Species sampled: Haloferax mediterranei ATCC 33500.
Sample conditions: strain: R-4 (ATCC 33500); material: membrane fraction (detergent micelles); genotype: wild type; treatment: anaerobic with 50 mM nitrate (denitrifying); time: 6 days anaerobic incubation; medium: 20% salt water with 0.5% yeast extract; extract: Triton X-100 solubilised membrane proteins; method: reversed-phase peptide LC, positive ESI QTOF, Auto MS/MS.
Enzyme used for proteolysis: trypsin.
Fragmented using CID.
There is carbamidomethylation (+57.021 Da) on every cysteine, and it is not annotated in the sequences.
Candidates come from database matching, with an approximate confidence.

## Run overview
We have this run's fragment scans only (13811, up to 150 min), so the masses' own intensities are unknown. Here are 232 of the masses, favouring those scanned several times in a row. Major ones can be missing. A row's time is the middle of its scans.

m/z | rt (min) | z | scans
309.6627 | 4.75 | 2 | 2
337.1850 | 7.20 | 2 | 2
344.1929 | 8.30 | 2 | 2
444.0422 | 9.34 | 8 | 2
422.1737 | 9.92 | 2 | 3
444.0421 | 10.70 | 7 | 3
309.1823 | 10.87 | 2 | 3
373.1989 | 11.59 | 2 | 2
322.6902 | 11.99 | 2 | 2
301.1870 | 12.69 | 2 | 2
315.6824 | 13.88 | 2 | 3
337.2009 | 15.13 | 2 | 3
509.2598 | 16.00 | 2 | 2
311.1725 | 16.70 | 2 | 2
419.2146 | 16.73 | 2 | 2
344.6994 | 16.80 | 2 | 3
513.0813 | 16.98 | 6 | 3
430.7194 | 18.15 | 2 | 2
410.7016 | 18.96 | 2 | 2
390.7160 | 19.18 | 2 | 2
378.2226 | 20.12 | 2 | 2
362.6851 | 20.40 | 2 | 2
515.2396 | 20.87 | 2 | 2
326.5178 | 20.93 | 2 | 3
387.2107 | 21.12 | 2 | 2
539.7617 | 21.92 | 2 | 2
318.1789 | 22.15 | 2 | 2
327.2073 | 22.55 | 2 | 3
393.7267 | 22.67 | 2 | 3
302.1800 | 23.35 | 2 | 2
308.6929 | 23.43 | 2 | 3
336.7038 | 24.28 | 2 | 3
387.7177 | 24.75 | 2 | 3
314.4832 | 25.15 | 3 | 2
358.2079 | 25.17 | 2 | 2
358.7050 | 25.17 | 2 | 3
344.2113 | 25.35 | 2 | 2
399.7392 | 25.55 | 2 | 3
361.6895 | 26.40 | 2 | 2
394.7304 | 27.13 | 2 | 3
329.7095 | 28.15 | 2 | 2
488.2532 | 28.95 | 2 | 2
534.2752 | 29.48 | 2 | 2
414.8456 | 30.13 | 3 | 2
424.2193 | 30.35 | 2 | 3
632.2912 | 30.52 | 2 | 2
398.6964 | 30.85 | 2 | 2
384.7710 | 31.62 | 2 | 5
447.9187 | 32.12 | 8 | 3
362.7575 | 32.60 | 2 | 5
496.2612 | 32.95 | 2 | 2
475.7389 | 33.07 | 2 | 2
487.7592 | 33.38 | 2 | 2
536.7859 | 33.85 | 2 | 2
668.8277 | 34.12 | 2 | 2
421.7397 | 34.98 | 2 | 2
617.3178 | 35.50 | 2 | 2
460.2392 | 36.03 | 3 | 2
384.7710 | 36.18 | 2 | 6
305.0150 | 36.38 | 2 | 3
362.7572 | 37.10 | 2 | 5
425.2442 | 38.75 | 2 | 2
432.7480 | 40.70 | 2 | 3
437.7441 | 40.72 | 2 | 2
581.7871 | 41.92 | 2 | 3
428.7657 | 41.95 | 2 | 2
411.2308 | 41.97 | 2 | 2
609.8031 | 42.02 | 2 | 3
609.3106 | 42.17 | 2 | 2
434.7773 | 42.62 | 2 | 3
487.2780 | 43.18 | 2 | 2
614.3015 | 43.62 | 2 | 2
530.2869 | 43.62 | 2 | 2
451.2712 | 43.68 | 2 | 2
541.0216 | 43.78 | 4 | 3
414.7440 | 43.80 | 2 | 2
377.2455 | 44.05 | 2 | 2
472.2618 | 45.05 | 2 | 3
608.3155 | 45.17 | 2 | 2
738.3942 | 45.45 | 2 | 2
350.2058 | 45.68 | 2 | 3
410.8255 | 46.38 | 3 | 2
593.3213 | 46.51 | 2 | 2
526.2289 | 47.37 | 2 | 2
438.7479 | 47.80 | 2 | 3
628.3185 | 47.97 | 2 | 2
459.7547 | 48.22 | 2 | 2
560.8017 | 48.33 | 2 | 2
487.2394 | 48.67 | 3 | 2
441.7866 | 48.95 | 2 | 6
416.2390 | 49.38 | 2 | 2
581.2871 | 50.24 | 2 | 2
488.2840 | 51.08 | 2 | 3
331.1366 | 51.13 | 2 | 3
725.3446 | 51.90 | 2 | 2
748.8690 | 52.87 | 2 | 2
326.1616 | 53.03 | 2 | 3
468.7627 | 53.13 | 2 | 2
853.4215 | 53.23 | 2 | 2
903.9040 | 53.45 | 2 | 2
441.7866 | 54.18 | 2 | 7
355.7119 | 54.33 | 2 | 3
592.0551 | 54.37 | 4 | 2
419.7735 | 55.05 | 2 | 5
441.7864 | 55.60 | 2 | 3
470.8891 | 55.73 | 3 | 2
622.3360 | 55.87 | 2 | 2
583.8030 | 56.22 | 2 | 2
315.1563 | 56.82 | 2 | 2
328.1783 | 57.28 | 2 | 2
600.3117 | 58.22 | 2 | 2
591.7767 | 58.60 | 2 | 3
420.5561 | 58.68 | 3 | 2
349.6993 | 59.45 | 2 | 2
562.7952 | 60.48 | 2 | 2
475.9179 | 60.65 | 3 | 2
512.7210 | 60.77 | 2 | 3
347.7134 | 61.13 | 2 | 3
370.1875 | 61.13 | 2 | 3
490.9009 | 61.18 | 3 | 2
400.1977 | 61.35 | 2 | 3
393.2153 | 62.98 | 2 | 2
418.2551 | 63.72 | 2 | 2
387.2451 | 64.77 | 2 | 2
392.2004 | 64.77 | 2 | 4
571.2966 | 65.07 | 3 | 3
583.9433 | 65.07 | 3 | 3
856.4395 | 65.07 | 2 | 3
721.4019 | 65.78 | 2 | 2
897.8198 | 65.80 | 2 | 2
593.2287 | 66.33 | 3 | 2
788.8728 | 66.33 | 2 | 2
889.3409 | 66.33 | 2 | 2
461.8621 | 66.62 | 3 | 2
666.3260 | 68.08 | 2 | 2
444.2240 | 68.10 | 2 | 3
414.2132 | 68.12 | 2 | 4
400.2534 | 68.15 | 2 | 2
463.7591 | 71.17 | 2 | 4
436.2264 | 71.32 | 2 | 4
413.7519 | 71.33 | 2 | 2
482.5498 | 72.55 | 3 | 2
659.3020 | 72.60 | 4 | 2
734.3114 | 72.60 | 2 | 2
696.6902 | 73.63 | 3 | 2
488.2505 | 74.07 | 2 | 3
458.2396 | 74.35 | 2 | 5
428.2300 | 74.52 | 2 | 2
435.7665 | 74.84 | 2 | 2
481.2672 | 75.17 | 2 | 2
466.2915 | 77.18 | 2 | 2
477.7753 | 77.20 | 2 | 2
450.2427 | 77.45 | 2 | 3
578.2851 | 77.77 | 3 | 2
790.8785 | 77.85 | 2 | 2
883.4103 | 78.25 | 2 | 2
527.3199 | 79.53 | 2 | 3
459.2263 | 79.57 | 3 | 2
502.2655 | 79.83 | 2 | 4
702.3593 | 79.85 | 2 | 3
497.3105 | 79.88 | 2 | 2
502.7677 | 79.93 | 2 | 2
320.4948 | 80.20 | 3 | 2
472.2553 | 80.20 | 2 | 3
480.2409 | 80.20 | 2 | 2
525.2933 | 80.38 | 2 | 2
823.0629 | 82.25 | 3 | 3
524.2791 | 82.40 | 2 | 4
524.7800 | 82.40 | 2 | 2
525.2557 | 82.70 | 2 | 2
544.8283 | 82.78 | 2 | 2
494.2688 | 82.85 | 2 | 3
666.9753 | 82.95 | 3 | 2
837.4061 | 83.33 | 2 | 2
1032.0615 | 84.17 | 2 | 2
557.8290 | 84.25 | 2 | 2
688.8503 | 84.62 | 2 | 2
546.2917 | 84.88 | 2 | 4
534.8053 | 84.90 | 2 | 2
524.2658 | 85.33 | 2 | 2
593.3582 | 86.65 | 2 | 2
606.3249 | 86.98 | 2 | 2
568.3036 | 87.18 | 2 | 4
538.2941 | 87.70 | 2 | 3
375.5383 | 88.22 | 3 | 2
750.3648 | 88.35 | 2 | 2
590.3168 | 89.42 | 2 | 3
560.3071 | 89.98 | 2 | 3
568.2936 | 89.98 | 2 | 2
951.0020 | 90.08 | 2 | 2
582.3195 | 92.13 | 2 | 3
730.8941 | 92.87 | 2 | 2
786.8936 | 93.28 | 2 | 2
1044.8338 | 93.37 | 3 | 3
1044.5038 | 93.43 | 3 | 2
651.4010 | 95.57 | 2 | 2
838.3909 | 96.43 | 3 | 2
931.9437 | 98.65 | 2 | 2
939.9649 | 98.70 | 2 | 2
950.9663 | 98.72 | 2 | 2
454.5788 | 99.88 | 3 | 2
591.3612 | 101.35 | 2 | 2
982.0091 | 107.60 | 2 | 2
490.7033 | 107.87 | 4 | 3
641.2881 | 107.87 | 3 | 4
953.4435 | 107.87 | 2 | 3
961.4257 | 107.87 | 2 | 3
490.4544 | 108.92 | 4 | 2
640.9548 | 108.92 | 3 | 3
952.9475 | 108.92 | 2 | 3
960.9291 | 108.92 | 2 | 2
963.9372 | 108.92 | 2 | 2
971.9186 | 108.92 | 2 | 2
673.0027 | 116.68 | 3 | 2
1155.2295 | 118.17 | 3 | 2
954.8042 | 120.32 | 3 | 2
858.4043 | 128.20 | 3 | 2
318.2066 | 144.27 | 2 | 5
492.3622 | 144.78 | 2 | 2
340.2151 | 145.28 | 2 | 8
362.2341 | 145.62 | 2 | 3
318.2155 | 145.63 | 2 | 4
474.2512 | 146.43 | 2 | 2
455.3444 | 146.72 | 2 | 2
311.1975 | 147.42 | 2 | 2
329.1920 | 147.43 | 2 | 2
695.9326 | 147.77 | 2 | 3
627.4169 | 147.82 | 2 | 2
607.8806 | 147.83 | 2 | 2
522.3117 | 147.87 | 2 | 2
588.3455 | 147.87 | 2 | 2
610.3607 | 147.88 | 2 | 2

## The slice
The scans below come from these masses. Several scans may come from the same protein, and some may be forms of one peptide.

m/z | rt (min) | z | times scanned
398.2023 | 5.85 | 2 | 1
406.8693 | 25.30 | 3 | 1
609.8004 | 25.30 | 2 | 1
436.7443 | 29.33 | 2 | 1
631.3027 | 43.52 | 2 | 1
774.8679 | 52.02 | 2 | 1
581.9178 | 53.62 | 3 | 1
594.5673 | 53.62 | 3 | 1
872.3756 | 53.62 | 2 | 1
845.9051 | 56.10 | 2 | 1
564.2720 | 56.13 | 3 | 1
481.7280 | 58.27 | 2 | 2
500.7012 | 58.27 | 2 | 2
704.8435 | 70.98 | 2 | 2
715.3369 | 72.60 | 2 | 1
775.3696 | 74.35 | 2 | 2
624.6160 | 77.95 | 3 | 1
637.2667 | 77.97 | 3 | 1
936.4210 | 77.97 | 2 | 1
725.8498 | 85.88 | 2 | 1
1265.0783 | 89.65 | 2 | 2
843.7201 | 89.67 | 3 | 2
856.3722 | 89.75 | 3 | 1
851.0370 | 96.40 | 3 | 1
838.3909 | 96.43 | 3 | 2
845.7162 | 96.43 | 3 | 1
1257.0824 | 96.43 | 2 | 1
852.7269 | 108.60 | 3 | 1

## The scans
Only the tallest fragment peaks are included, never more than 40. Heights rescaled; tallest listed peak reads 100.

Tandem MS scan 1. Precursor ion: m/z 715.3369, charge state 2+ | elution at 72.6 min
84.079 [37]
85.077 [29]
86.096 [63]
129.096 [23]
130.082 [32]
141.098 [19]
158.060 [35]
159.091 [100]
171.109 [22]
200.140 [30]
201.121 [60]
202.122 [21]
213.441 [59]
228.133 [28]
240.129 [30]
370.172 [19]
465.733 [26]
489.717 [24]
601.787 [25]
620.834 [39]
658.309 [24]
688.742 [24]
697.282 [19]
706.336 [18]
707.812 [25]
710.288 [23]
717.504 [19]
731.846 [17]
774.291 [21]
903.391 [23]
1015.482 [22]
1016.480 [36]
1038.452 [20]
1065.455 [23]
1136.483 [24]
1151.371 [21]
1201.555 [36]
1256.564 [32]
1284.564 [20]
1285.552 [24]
Fragment assignments:
ion	m/z
immonium L/I	86.096
immonium W	159.091
a(2)	201.121
a(2) iso1	202.122
p-H2O 2+	706.336
y(9)	1015.482
b(9)	1065.455
b(10)	1136.483
y(10)	1201.555
ID: DIWLNSANEAFK + a sodium ion in place of a proton (+21.982 Da) (site open) - 30% / none of these - 70%

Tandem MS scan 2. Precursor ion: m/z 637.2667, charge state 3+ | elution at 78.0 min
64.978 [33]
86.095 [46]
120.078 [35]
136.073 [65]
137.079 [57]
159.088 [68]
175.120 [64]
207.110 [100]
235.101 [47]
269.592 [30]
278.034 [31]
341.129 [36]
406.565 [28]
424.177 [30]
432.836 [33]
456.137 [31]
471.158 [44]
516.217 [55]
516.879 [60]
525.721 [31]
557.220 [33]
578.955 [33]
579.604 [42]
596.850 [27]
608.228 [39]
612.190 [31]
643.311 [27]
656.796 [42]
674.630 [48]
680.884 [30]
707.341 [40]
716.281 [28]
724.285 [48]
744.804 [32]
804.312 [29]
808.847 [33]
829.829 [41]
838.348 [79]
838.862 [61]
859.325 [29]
Fragment assignments: no assignments
ID: no confident match

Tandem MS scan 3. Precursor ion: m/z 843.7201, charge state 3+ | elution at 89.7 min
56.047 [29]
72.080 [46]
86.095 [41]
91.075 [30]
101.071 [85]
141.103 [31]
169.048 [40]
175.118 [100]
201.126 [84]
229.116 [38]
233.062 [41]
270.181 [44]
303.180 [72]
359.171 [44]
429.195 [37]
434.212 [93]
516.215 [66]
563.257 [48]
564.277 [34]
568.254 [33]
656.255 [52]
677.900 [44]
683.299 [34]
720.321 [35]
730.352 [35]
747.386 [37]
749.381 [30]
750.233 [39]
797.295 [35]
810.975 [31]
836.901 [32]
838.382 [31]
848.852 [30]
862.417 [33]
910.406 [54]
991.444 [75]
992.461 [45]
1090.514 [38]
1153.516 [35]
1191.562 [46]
Fragment assignments:
ion	m/z
immonium V	72.080
immonium L/I	86.095
immonium Q	101.071
y(1)	175.118
a(2)	201.126
b(2)	229.116
y(2)	303.180
int(EDAL)	429.195
y(3)	434.212
b(5)-H2O	516.215
y(4)	563.257
y(6)-NH3	730.352
y(6)	747.386
y(16)-H2O 2+	836.901
y(7)	862.417
b(9)	910.406
y(8)	991.444
y(9)	1090.514
b(12)	1153.516
y(10)	1191.562
ID: EVM[Oxidation]GTSAFAAATGQTVEDALEMQR - 99%

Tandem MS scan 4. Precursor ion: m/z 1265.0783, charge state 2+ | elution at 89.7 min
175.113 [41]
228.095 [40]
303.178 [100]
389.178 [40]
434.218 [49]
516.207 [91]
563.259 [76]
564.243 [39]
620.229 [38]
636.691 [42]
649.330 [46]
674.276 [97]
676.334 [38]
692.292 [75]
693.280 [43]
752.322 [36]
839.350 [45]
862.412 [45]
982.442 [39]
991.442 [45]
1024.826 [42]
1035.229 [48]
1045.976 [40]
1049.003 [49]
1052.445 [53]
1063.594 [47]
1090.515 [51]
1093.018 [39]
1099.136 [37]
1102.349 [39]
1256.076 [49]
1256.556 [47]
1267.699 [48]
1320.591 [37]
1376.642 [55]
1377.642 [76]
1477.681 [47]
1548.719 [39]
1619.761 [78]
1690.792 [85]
Same neutral mass as scan 3, in a different charge state and at about the same time. Recurring here: scan 3's y(2), y(3), y(4), y(7), y(8) and y(9).
Fragment assignments:
ion	m/z
y(2)	303.178
y(3)	434.218
b(5)-H2O	516.207
y(4)	563.259
b(7)-H2O	674.276
y(5)	676.334
b(7)	692.292
b(8)	839.350
y(7)	862.412
y(8)	991.442
y(20) 2+	1049.003
y(9)	1090.515
p-H2O 2+	1256.076
p-NH3 2+	1256.556
b(14)-H2O	1320.591
y(12)	1376.642
y(12) iso1	1377.642
y(13)	1477.681
y(14)	1548.719
y(15)	1619.761
y(16)	1690.792
ID: EVM[Oxidation]GTSAFAAATGQTVEDALEMQR - 99%

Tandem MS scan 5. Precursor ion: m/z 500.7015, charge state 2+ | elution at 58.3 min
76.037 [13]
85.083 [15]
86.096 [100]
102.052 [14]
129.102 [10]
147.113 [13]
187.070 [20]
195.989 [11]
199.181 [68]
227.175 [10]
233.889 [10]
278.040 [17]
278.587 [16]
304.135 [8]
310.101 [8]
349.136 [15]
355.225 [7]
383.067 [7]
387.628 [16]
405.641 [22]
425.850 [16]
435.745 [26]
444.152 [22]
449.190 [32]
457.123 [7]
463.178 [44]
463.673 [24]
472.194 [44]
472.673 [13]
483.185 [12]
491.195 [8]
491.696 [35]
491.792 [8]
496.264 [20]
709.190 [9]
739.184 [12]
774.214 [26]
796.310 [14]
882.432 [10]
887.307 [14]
Fragment assignments:
ion	m/z
immonium L/I	86.096
y(2)-H2O	187.070
a(2)	199.181
b(2)	227.175
y(4)	457.123
p-H2O 2+	491.696
y(7)	774.214
b(7)	796.310
y(8)	887.307
ID: LLDAMDVEG plus a calcium ion in place of two protons (+37.947 Da), site not determined - 55% / none of these - 45%

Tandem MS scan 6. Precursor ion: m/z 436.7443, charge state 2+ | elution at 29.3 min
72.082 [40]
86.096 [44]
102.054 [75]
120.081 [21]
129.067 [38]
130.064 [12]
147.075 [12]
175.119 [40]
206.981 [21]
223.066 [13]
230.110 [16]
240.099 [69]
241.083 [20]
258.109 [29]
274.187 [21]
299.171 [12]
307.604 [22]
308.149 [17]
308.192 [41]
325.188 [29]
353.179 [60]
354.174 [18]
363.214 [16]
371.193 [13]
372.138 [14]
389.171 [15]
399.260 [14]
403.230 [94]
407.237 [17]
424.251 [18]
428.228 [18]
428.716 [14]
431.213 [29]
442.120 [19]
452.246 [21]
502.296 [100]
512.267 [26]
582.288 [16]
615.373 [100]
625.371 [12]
Fragment assignments:
ion	m/z
immonium V	72.082
immonium L/I	86.096
a(1)	102.054
y(1)	175.119
a(2)	230.110
b(2)-H2O	240.099
b(2)-NH3	241.083
b(2)	258.109
y(2)	274.187
y(5) 2+	308.192
b(3)-H2O	353.179
y(6)-H2O 2+	363.214
b(3)	371.193
y(3)	403.230
p-NH3 2+	428.228
b(4)-H2O	452.246
y(4)	502.296
y(5)	615.373
ID: EQIVEVR - 98%

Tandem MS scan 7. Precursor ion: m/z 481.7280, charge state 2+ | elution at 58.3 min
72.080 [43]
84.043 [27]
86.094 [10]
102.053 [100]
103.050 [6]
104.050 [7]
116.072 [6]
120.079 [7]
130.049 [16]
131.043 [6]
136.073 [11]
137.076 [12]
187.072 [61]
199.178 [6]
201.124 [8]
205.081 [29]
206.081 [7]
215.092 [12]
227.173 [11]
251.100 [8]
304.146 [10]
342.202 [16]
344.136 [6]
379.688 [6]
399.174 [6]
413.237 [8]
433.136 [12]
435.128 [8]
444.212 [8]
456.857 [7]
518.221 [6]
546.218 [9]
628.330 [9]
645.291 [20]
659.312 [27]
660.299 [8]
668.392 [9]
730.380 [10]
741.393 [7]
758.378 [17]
Fragment assignments:
ion	m/z
immonium V	72.080
immonium E-H2O	84.043
immonium L/I	86.094
immonium E	102.053
immonium M	104.050
y(2)-H2O	187.072
a(2)	199.178
y(2)	205.081
b(2)	227.173
y(3)	304.146
b(3)	342.202
b(4)	413.237
int(DAMD)	433.136
b(6)	659.312
a(7)	730.380
b(7)	758.378
ID: LLDAMDVEG - 99%

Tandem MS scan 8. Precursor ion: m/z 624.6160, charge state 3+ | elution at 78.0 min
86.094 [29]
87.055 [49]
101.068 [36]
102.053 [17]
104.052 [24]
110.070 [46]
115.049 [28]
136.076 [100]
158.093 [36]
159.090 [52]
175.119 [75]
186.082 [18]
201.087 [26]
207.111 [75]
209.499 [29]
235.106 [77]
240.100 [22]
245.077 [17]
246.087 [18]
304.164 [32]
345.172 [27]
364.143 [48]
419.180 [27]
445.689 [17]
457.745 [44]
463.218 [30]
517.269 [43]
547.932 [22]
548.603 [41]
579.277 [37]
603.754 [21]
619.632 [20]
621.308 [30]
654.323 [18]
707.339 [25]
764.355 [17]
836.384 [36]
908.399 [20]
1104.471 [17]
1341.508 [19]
Fragment assignments:
ion	m/z
immonium N	87.055
immonium E	102.053
immonium M	104.052
immonium Y	136.076
y(1)-NH3	158.093
immonium W	159.090
y(1)	175.119
int(AE)	201.087
a(2)	207.111
b(2)	235.106
int(MN)	246.087
y(2)	304.164
y(5)-H2O 2+	345.172
b(3)	364.143
b(4)	463.218
y(4)	579.277
y(10)-NH3 2+	603.754
y(5)	707.339
y(6)	836.384
ID: AYEVWMNAAEQQFER - 99%

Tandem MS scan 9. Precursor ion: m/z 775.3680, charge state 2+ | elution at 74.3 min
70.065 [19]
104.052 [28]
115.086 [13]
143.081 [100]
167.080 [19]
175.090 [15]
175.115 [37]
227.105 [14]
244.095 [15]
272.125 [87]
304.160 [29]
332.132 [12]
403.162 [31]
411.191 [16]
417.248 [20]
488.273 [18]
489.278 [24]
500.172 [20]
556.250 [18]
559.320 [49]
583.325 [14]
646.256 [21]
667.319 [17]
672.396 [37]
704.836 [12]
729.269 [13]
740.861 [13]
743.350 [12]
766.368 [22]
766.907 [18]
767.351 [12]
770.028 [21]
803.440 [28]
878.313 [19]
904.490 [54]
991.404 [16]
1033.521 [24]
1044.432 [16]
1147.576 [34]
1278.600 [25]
Fragment assignments:
ion	m/z
immonium M	104.052
a(2)	115.086
b(2)	143.081
b(3)	272.125
y(2)	304.160
b(4)	403.162
y(3)	417.248
b(5)-NH3	500.172
y(5)	559.320
b(6)	646.256
y(6)	672.396
p-H2O 2+	766.368
y(7)	803.440
y(8)	904.490
b(9)	991.404
y(9)	1033.521
b(10)-H2O	1044.432
y(10)	1147.576
y(11)	1278.600
ID: AAEMNETMLAALER - 99%

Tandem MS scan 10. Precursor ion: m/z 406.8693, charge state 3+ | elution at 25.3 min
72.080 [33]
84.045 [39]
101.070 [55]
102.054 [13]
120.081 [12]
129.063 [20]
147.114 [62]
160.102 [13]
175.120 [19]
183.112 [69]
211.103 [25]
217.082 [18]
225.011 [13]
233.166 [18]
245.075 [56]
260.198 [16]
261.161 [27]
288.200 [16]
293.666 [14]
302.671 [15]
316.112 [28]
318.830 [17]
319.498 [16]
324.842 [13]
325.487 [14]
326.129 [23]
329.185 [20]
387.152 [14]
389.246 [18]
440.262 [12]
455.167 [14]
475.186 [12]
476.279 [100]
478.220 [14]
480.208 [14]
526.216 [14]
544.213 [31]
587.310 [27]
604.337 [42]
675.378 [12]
Fragment assignments:
ion	m/z
immonium V	72.080
immonium E-H2O	84.045
immonium Q	101.070
a(1)	102.054
y(1)	175.120
b(2)-H2O	211.103
y(2)	288.200
y(5)-H2O 2+	293.666
y(5) 2+	302.671
int(DEA)	316.112
b(3)-H2O	326.129
y(6)-H2O 2+	329.185
y(3)	389.246
b(4)-H2O	455.167
y(4)	476.279
b(5)-H2O	526.216
b(5)	544.213
y(5)-NH3	587.310
y(5)	604.337
y(6)	675.378
ID: EVDEAAQSTLR - 99%

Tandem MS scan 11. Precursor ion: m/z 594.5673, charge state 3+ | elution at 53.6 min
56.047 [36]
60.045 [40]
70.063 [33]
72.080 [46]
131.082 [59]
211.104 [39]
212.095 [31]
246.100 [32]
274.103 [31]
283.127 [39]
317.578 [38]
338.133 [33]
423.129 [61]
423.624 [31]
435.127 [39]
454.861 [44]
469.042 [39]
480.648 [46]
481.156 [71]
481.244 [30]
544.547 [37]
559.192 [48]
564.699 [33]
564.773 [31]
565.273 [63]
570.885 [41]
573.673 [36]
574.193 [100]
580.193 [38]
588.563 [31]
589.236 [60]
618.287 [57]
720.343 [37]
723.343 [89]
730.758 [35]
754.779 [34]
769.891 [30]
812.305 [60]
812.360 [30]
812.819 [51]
Fragment assignments:
ion	m/z
immonium S	60.045
immonium V	72.080
a(2)	131.082
b(3)	274.103
y(4)	565.273
p-H2O 3+	588.563
y(5)-H2O	618.287
y(6)	723.343
y(14) 2+	812.305
ID: ASDAFEGEDVSANEFR plus a calcium ion in place of two protons (+37.947 Da), site not determined - 40% / none of these - 60%

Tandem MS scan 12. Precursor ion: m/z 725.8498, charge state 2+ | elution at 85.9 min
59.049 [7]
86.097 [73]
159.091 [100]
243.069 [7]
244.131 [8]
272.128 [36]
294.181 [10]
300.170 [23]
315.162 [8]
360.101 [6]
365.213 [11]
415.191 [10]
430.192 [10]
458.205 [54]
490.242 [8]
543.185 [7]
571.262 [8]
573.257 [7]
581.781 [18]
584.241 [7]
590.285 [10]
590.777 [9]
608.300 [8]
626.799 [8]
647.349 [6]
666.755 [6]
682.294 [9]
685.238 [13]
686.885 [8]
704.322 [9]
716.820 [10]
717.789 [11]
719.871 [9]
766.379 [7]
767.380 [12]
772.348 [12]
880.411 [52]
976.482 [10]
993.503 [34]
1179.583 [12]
Fragment assignments:
ion	m/z
immonium L/I	86.097
immonium W	159.091
a(2)	244.131
b(2)	272.128
y(2)	294.181
int(IW)	300.170
y(3)	365.213
b(3)	458.205
y(10)-NH3 2+	581.781
y(10) 2+	590.285
y(5)	608.300
y(7)	766.379
b(6)	772.348
y(8)	880.411
y(9)-NH3	976.482
y(9)	993.503
y(10)	1179.583
ID: [Carbamyl]-DIWLNSANEAFK - 85% / none of these - 15%

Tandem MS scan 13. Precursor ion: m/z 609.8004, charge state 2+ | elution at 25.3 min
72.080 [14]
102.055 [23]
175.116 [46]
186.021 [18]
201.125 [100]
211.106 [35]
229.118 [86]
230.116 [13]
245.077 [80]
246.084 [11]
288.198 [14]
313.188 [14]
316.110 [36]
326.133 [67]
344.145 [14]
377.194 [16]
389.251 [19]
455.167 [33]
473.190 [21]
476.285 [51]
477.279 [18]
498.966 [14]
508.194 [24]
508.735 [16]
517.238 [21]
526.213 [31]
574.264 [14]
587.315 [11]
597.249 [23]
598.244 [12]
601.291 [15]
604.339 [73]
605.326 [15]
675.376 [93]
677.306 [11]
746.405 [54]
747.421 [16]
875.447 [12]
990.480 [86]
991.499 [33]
The same neutral mass as scan 10, at another charge and at about the same time. The peaks in common include scan 10's y(1), y(2), y(3), y(4), y(5) and y(6).
Fragment assignments:
ion	m/z
immonium V	72.080
a(1)	102.055
y(1)	175.116
a(2)	201.125
b(2)-H2O	211.106
b(2)	229.118
int(DE)	245.077
y(2)	288.198
int(DEA)	316.110
b(3)-H2O	326.133
b(3)	344.145
y(3)	389.251
b(4)	473.190
y(4)	476.285
b(5)-H2O	526.213
y(5)-NH3	587.315
b(6)-H2O	597.249
p-NH3 2+	601.291
y(5)	604.339
y(6)	675.376
y(7)	746.405
y(8)	875.447
y(9)	990.480
ID: EVDEAAQSTLR - 99%

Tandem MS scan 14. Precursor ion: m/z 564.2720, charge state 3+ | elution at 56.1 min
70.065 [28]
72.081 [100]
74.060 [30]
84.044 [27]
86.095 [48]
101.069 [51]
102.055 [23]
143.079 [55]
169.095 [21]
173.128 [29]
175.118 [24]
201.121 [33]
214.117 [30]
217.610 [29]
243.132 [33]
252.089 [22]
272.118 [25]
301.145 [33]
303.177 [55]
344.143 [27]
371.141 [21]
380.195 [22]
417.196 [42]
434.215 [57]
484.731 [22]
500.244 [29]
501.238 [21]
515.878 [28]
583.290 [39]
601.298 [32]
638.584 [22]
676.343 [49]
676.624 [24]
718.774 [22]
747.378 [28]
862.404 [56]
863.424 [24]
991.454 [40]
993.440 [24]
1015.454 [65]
Against scan 3, this peptide measures about 838.34 Da lighter. The peaks in common include that scan's y(1), y(2), y(3), y(6), y(7) and y(8).
Fragment assignments:
ion	m/z
immonium V	72.081
immonium T	74.060
immonium E-H2O	84.044
immonium L/I	86.095
immonium Q	101.069
immonium E	102.055
int(TV-CO)	173.128
y(1)	175.118
int(TV)	201.121
b(3)	214.117
y(3) 2+	217.610
int(LE)	243.132
y(2)	303.177
int(VED)	344.143
y(3)-NH3	417.196
y(3)	434.215
b(6)	500.244
b(7)	601.298
y(5)	676.343
y(6)	747.378
y(7)	862.404
y(8)	991.454
b(11)	1015.454
ID: AAATGQTVEDALEMQR - 99%

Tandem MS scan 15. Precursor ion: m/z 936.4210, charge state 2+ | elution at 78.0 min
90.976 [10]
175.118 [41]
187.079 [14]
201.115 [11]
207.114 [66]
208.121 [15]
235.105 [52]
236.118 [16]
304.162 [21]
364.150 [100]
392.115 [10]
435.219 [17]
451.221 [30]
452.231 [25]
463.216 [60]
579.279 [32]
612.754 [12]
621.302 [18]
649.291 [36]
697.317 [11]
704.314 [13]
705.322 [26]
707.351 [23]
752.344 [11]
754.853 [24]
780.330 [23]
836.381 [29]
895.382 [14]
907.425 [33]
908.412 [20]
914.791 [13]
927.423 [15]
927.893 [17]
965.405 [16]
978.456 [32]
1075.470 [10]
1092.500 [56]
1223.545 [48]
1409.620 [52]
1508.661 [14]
Same neutral mass as scan 8, at another charge and at about the same time. The peaks in common include that scan's b(2), b(3), b(4), y(1), y(2), y(4), y(5) and y(6).
Fragment assignments:
ion	m/z
y(1)	175.118
a(2)	207.114
b(2)	235.105
y(2)	304.162
b(3)	364.150
a(4)	435.219
y(3)	451.221
b(4)	463.216
y(4)	579.279
a(5)	621.302
b(5)	649.291
y(11) 2+	705.322
y(5)	707.351
a(6)	752.344
y(12) 2+	754.853
b(6)	780.330
y(6)	836.381
y(7)	907.425
p-H2O 2+	927.423
p-NH3 2+	927.893
b(8)	965.405
y(8)	978.456
y(9)-NH3	1075.470
y(9)	1092.500
y(10)	1223.545
y(11)	1409.620
y(12)	1508.661
ID: AYEVWMNAAEQQFER - 99%

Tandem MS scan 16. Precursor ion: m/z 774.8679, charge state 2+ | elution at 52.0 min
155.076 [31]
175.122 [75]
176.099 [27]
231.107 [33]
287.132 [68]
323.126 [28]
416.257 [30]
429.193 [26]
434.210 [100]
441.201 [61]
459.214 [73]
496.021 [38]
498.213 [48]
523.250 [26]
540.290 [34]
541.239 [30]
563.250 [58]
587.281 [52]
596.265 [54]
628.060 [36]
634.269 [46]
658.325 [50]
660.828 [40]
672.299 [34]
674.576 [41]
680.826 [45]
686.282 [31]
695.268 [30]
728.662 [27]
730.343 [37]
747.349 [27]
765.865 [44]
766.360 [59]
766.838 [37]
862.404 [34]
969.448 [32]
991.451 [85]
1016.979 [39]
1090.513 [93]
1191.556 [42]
Against scan 14, the neutral mass is about 142.07 Da lighter. The peaks in common include scan 14's y(1), y(3), y(7) and y(8). Shifted by that mass: scan 14's b(7) to 459.214 (b(5) here).
Fragment assignments:
ion	m/z
y(1)	175.122
int(TGQ)	287.132
int(EDAL)	429.193
y(3)	434.210
b(5)-H2O	441.201
b(5)	459.214
y(4)	563.250
y(10)-H2O 2+	587.281
y(5)-H2O	658.325
y(6)-NH3	730.343
p-H2O 2+	765.865
p-NH3 2+	766.360
y(7)	862.404
b(10)-NH3	969.448
y(8)	991.451
y(9)	1090.513
y(10)	1191.556
ID: ATGQTVEDALEMQR - 99%

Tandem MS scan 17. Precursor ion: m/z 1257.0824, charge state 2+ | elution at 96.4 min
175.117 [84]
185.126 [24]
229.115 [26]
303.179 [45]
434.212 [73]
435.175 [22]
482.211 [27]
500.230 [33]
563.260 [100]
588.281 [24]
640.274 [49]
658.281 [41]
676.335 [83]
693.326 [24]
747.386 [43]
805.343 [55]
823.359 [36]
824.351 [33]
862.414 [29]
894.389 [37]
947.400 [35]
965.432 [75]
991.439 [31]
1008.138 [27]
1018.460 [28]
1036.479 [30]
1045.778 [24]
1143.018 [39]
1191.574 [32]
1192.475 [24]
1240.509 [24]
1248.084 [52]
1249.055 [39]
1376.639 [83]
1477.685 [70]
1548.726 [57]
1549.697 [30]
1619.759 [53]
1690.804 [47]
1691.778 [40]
Relative to scan 3, this peptide measures about 15.99 Da lighter. Shared peaks include scan 3's y(1), y(2), y(3), y(4), y(6), y(7), y(8) and y(10).
Fragment assignments:
ion	m/z
y(1)	175.117
int(AL)	185.126
b(2)	229.115
y(2)	303.179
y(3)	434.212
y(4)	563.260
b(7)-H2O	658.281
y(5)	676.335
y(6)	747.386
b(8)-H2O	805.343
b(8)	823.359
y(7)	862.414
b(9)	894.389
b(10)	965.432
y(8)	991.439
b(11)-H2O	1018.460
b(11)	1036.479
y(22) 2+	1143.018
y(10)	1191.574
p-H2O 2+	1248.084
y(12)	1376.639
y(13)	1477.685
y(14)	1548.726
y(15)	1619.759
y(16)	1690.804
ID: EVMGTSAFAAATGQTVEDALEMQR - 99%

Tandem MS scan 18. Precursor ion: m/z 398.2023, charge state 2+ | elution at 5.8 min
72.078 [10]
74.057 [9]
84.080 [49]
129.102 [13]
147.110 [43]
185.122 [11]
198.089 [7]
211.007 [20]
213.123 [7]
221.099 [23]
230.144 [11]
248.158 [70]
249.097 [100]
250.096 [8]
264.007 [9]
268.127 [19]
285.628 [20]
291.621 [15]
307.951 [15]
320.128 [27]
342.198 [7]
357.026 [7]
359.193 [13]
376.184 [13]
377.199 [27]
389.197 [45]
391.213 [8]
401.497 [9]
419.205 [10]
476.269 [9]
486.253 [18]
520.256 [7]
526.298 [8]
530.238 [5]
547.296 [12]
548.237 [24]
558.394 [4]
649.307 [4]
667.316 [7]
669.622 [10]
Fragment assignments:
ion	m/z
immonium V	72.078
immonium K-NH3	84.080
y(1)-H2O	129.102
y(1)	147.110
a(2)	221.099
y(2)-H2O	230.144
y(2)	248.158
b(2)	249.097
b(3)	320.128
y(3)-H2O	359.193
y(3)	377.199
p-H2O 2+	389.197
b(4)	419.205
y(4)	476.269
b(5)-H2O	530.238
y(5)	547.296
b(5)	548.237
ID: [Gln->pyro-Glu]-QHAVETK - 99%

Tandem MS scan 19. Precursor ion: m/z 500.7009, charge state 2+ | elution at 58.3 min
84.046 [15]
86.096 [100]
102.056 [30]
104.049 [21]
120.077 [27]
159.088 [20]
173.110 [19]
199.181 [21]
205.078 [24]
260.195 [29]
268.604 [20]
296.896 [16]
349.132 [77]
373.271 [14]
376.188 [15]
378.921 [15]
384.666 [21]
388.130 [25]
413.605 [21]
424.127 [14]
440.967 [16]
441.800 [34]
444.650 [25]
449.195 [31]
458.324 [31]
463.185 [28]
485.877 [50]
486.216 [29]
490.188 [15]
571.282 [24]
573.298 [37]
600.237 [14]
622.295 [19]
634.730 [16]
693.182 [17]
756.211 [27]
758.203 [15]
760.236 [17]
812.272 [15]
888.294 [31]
Fragment assignments:
ion	m/z
immonium L/I	86.096
immonium E	102.056
a(2)	199.181
y(2)	205.078
y(7)-H2O	756.211
ID: LLDAMDVEG with a calcium ion in place of two protons (+37.947 Da) (unlocalised) - 30% / none of these - 70%

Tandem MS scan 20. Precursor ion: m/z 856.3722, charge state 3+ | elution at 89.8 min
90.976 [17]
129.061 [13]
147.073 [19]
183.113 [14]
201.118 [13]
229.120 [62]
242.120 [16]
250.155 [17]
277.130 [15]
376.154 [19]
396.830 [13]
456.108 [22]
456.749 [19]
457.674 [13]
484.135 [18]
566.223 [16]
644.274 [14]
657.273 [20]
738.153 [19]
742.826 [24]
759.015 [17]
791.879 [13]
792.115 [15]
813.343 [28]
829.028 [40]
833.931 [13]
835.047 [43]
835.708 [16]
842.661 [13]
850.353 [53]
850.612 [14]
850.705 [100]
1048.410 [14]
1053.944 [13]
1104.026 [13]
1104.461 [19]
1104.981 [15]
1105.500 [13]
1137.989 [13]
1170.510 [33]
Fragment assignments: no assignments
ID: no peptide assigned

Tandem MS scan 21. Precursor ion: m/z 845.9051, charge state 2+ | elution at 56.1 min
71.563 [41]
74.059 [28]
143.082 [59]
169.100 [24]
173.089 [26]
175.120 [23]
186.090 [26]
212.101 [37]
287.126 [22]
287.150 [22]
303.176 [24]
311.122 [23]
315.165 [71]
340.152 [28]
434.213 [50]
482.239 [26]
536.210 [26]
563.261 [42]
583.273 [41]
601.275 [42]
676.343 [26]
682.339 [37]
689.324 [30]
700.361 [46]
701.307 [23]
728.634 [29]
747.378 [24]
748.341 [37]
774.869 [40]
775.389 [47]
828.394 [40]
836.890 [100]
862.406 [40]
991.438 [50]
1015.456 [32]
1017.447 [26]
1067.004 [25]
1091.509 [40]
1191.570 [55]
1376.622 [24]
The same neutral mass as scan 14, in a different charge state and at about the same time. The peaks in common include scan 14's b(11), y(1), y(2), y(3), y(5), y(6), y(7) and y(8).
Fragment assignments:
ion	m/z
immonium T	74.059
b(2)	143.082
y(1)	175.120
y(2)	303.176
b(4)	315.165
y(3)	434.213
b(6)-H2O	482.239
y(4)	563.261
b(7)-H2O	583.273
y(5)	676.343
b(8)-H2O	682.339
b(8)	700.361
y(6)	747.378
y(14) 2+	774.869
p-H2O 2+	836.890
y(7)	862.406
y(8)	991.438
b(11)	1015.456
y(10)	1191.570
y(12)	1376.622
ID: AAATGQTVEDALEMQR - 99%

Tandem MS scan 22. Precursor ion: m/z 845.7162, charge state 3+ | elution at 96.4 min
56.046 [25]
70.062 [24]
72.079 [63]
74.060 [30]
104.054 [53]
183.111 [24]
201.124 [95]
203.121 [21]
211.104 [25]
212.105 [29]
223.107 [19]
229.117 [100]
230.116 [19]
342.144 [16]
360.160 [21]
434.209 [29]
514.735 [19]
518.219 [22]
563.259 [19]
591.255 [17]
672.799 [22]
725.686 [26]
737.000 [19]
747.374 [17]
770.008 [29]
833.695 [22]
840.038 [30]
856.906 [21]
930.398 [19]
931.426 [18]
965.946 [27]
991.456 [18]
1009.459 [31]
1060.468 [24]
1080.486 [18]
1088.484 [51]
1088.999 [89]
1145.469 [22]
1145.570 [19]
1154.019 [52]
Fragment assignments:
ion	m/z
immonium V	72.079
immonium T	74.060
immonium M	104.054
a(2)	201.124
b(2)-H2O	211.104
b(2)	229.117
b(3)-H2O	342.144
b(3)	360.160
y(3)	434.209
b(5)	518.219
y(4)	563.259
y(6)	747.374
p-NH3 3+	840.038
y(16) 2+	856.906
y(18) 2+	965.946
y(19) 2+	1009.459
y(21) 2+	1088.484
y(22) 2+	1154.019
ID: EVMGTSAFAAATGQTVEDALEMQR + a sodium ion in place of a proton (+21.982 Da) (site open) - 40% / none of these - 60%

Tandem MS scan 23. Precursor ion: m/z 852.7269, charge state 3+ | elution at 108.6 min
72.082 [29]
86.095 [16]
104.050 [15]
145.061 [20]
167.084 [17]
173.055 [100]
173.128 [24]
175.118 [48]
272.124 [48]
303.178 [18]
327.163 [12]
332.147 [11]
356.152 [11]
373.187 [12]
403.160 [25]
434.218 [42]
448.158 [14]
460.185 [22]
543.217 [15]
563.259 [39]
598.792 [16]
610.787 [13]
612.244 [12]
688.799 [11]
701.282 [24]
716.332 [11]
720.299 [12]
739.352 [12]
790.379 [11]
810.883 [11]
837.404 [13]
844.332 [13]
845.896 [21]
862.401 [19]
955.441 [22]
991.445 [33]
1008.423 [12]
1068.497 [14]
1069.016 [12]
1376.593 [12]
Against scan 17, the neutral mass is about 43.01 Da heavier. Recurring here: that scan's y(1), y(2), y(3), y(4), y(7) and y(8). Moved by the same mass: scan 17's b(2) to 272.124.
Fragment assignments:
ion	m/z
immonium V	72.082
immonium L/I	86.095
a(1)	145.061
b(1)	173.055
y(1)	175.118
b(2)	272.124
y(2)	303.178
b(3)	403.160
y(3)	434.218
b(4)	460.185
b(5)-H2O	543.217
y(4)	563.259
b(7)-H2O	701.282
y(13) 2+	739.352
y(16)-NH3 2+	837.404
y(16) 2+	845.896
y(7)	862.401
y(8)	991.445
y(21)-H2O 2+	1068.497
y(21)-NH3 2+	1069.016
ID: [Carbamyl]-EVMGTSAFAAATGQTVEDALEMQR - 90%

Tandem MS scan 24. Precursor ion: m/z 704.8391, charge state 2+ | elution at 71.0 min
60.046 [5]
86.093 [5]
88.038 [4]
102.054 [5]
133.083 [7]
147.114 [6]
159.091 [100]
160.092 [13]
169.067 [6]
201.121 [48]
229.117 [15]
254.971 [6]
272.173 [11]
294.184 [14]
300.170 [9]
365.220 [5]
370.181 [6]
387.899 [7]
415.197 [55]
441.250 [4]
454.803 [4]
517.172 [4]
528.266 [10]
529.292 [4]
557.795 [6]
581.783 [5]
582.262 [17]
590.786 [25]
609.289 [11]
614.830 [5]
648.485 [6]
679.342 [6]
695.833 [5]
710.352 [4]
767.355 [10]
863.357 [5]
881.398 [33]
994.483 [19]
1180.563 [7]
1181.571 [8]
Fragment assignments:
ion	m/z
a(1)	88.038
immonium E	102.054
y(1)	147.114
immonium W	159.091
immonium W iso1	160.092
a(2)	201.121
b(2)	229.117
int(IW-CO)	272.173
y(2)	294.184
int(IW)	300.170
y(3)	365.220
b(3)	415.197
y(10)-H2O 2+	581.783
y(10) 2+	590.786
y(5)	609.289
p-H2O 2+	695.833
y(7)	767.355
y(8)	881.398
y(9)	994.483
y(10)	1180.563
y(10) iso1	1181.571
ID: DIWLNSAN[Deamidated]EAFK - 90%

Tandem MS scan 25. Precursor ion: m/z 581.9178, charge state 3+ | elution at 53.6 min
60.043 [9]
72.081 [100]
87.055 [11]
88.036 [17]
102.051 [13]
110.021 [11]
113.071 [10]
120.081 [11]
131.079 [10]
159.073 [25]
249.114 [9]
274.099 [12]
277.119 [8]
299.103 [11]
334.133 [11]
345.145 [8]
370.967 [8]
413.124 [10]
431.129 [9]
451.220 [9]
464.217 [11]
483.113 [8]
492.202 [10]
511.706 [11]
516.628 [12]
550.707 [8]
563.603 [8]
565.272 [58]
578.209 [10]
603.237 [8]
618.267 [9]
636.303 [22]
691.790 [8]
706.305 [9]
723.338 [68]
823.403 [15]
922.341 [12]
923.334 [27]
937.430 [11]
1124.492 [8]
Fragment assignments:
ion	m/z
immonium V	72.081
immonium N	87.055
immonium F	120.081
a(2)	131.079
b(2)	159.073
b(3)	274.099
int(FE)	277.119
b(4)	345.145
y(3)	451.220
b(5)	492.202
y(4)	565.272
b(6)-H2O	603.237
y(11)-NH3 2+	618.267
y(5)	636.303
y(12)-NH3 2+	691.790
y(6)-NH3	706.305
y(6)	723.338
b(9)	922.341
y(8)	937.430
ID: ASDAFEGEDVSANEFR - 99%

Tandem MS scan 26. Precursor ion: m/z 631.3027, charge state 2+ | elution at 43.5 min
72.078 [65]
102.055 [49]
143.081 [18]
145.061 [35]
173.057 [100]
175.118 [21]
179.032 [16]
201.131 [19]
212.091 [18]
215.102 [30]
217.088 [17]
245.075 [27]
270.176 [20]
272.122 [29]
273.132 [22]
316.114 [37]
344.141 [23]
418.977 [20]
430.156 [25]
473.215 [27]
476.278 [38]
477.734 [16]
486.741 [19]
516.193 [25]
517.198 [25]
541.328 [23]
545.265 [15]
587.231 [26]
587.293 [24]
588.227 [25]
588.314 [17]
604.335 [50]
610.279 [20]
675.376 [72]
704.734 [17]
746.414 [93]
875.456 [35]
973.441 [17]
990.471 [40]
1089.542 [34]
Relative to scan 13, this peptide measures about 43.00 Da heavier. Shared peaks include scan 13's y(1), y(4), y(5), y(6), y(7), y(8) and y(9). Shifted by that mass: scan 13's b(2) to 272.122, b(4) to 516.193.
Fragment assignments:
ion	m/z
immonium V	72.078
immonium E	102.055
int(AA)	143.081
a(1)	145.061
b(1)	173.057
y(1)	175.118
int(VD)	215.102
int(DE)	245.075
b(2)	272.122
int(DEA)	316.114
int(VDE)	344.141
y(4)	476.278
y(9)-H2O 2+	486.741
b(4)	516.193
b(5)	587.231
y(5)	604.335
y(6)	675.376
y(7)	746.414
y(8)	875.456
y(9)-NH3	973.441
y(9)	990.471
y(10)	1089.542
ID: [Carbamyl]-EVDEAAQSTLR - 90%

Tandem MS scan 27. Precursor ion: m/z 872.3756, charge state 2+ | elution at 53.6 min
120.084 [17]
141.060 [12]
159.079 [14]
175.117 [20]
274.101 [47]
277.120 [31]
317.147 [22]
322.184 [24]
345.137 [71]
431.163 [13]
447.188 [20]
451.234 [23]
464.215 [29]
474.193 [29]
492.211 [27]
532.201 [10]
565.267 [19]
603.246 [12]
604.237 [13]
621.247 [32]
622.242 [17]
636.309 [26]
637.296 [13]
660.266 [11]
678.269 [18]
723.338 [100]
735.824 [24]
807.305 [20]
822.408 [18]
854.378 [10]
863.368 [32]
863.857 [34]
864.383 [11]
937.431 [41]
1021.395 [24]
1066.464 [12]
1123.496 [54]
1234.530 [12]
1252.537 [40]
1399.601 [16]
Same neutral mass as scan 25, in a different charge state and at about the same time. The peaks in common include that scan's b(2), b(3), b(4), b(5), y(4), y(5), y(6) and y(8).
Fragment assignments:
ion	m/z
b(2)	159.079
y(1)	175.117
b(3)	274.101
y(2)	322.184
b(4)	345.137
y(3)	451.234
a(5)	464.215
b(5)-H2O	474.193
b(5)	492.211
y(4)	565.267
b(6)-H2O	603.246
b(6)	621.247
y(5)	636.309
b(7)-H2O	660.266
b(7)	678.269
y(6)	723.338
y(13) 2+	735.824
b(8)	807.305
y(7)	822.408
p-H2O 2+	863.368
p-NH3 2+	863.857
y(8)	937.431
b(10)	1021.395
y(9)	1066.464
y(10)	1123.496
y(11)-H2O	1234.530
y(11)	1252.537
y(12)	1399.601
ID: ASDAFEGEDVSANEFR - 99%

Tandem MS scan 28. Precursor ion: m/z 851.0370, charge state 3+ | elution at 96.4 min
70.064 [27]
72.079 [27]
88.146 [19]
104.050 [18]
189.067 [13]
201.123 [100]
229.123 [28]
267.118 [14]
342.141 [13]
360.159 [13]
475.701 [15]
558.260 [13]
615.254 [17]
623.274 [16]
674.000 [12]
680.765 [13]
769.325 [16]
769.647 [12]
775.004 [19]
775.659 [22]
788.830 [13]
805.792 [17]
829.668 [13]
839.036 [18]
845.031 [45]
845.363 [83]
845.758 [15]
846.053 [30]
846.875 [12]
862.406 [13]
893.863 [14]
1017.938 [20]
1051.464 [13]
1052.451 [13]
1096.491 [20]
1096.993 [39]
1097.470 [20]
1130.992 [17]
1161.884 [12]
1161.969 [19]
Fragment assignments: no assignments
ID: unidentified

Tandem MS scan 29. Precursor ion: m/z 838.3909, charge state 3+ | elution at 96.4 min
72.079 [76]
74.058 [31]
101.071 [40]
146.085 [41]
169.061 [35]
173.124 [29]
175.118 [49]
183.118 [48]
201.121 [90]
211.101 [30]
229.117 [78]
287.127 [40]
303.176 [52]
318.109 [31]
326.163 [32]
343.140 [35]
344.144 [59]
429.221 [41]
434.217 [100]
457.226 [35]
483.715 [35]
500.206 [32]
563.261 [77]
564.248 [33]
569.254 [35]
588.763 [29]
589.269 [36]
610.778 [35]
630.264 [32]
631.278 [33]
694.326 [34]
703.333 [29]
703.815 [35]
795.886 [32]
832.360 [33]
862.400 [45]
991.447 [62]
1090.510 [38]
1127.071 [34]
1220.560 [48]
The same neutral mass as scan 17, in a different charge state and at about the same time. The peaks in common include scan 17's b(2), y(1), y(2), y(3), y(4), y(7) and y(8).
Fragment assignments:
ion	m/z
immonium V	72.079
immonium Q	101.071
y(1)	175.118
a(2)	201.121
b(2)	229.117
y(2)	303.176
int(VED)	344.144
y(3)	434.217
y(4)	563.261
y(7)	862.400
y(8)	991.447
y(9)	1090.510
ID: EVMGTSAFAAATGQTVEDALEMQR - 90%

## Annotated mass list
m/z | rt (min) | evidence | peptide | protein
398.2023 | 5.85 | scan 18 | [Gln->pyro-Glu]-QHAVETK | phaE
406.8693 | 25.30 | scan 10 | EVDEAAQSTLR | phaE
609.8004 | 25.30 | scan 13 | EVDEAAQSTLR | phaE
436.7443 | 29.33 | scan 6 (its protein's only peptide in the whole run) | EQIVEVR | Uncharacterized protein (I3R4Q2) (rests on one peptide)
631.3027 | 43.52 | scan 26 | [Carbamyl]-EVDEAAQSTLR | phaE
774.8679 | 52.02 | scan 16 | ATGQTVEDALEMQR | phaE
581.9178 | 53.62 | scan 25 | ASDAFEGEDVSANEFR | phaE
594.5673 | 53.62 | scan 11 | ASDAFEGEDVSANEFR and a calcium ion in place of two protons (+37.947 Da), position not fixed by the fragments (only a guess) | phaE, if the peptide is right
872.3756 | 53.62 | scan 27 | ASDAFEGEDVSANEFR | phaE
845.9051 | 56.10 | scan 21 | AAATGQTVEDALEMQR | phaE
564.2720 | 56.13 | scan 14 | AAATGQTVEDALEMQR | phaE
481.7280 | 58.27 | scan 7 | LLDAMDVEG | phaE
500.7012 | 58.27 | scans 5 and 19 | LLDAMDVEG plus a calcium ion in place of two protons (+37.947 Da), site not determined (uncertain) | phaE, if the peptide is right
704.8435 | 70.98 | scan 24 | DIWLNSAN[Deamidated]EAFK | phaE
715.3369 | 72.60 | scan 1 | DIWLNSANEAFK with a sodium ion in place of a proton (+21.982 Da); the site is not settled (only a guess) | phaE, if the peptide is right
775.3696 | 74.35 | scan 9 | AAEMNETMLAALER | phaE
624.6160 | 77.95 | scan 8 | AYEVWMNAAEQQFER | phaE
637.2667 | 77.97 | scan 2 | unassigned | -
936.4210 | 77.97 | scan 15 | AYEVWMNAAEQQFER | phaE
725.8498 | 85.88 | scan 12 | [Carbamyl]-DIWLNSANEAFK | phaE
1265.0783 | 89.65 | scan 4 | EVM[Oxidation]GTSAFAAATGQTVEDALEMQR | phaE
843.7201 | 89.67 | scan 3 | EVM[Oxidation]GTSAFAAATGQTVEDALEMQR | phaE
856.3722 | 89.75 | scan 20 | unassigned | -
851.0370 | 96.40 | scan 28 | unassigned | -
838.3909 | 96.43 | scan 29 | EVMGTSAFAAATGQTVEDALEMQR | phaE
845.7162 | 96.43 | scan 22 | EVMGTSAFAAATGQTVEDALEMQR and a sodium ion in place of a proton (+21.982 Da), position not fixed by the fragments (only a guess) | phaE, if the peptide is right
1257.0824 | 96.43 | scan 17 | EVMGTSAFAAATGQTVEDALEMQR | phaE
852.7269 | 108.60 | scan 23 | [Carbamyl]-EVMGTSAFAAATGQTVEDALEMQR | phaE

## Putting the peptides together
- Scans 3, 4, 7, 8, 9, 10, 12, 13, 14, 15, 16, 17, 18, 21, 23, 24, 25, 26, 27 and 29: 10 peptides of Poly(3-hydroxyalkanoate) polymerase subunit PhaE (phaE, I3R9Z3). These scans cover residues 13-26, 63-140, 164-170 and 174-182 of its 182 residues. Scans 1, 5, 11, 19 and 22 may belong here too.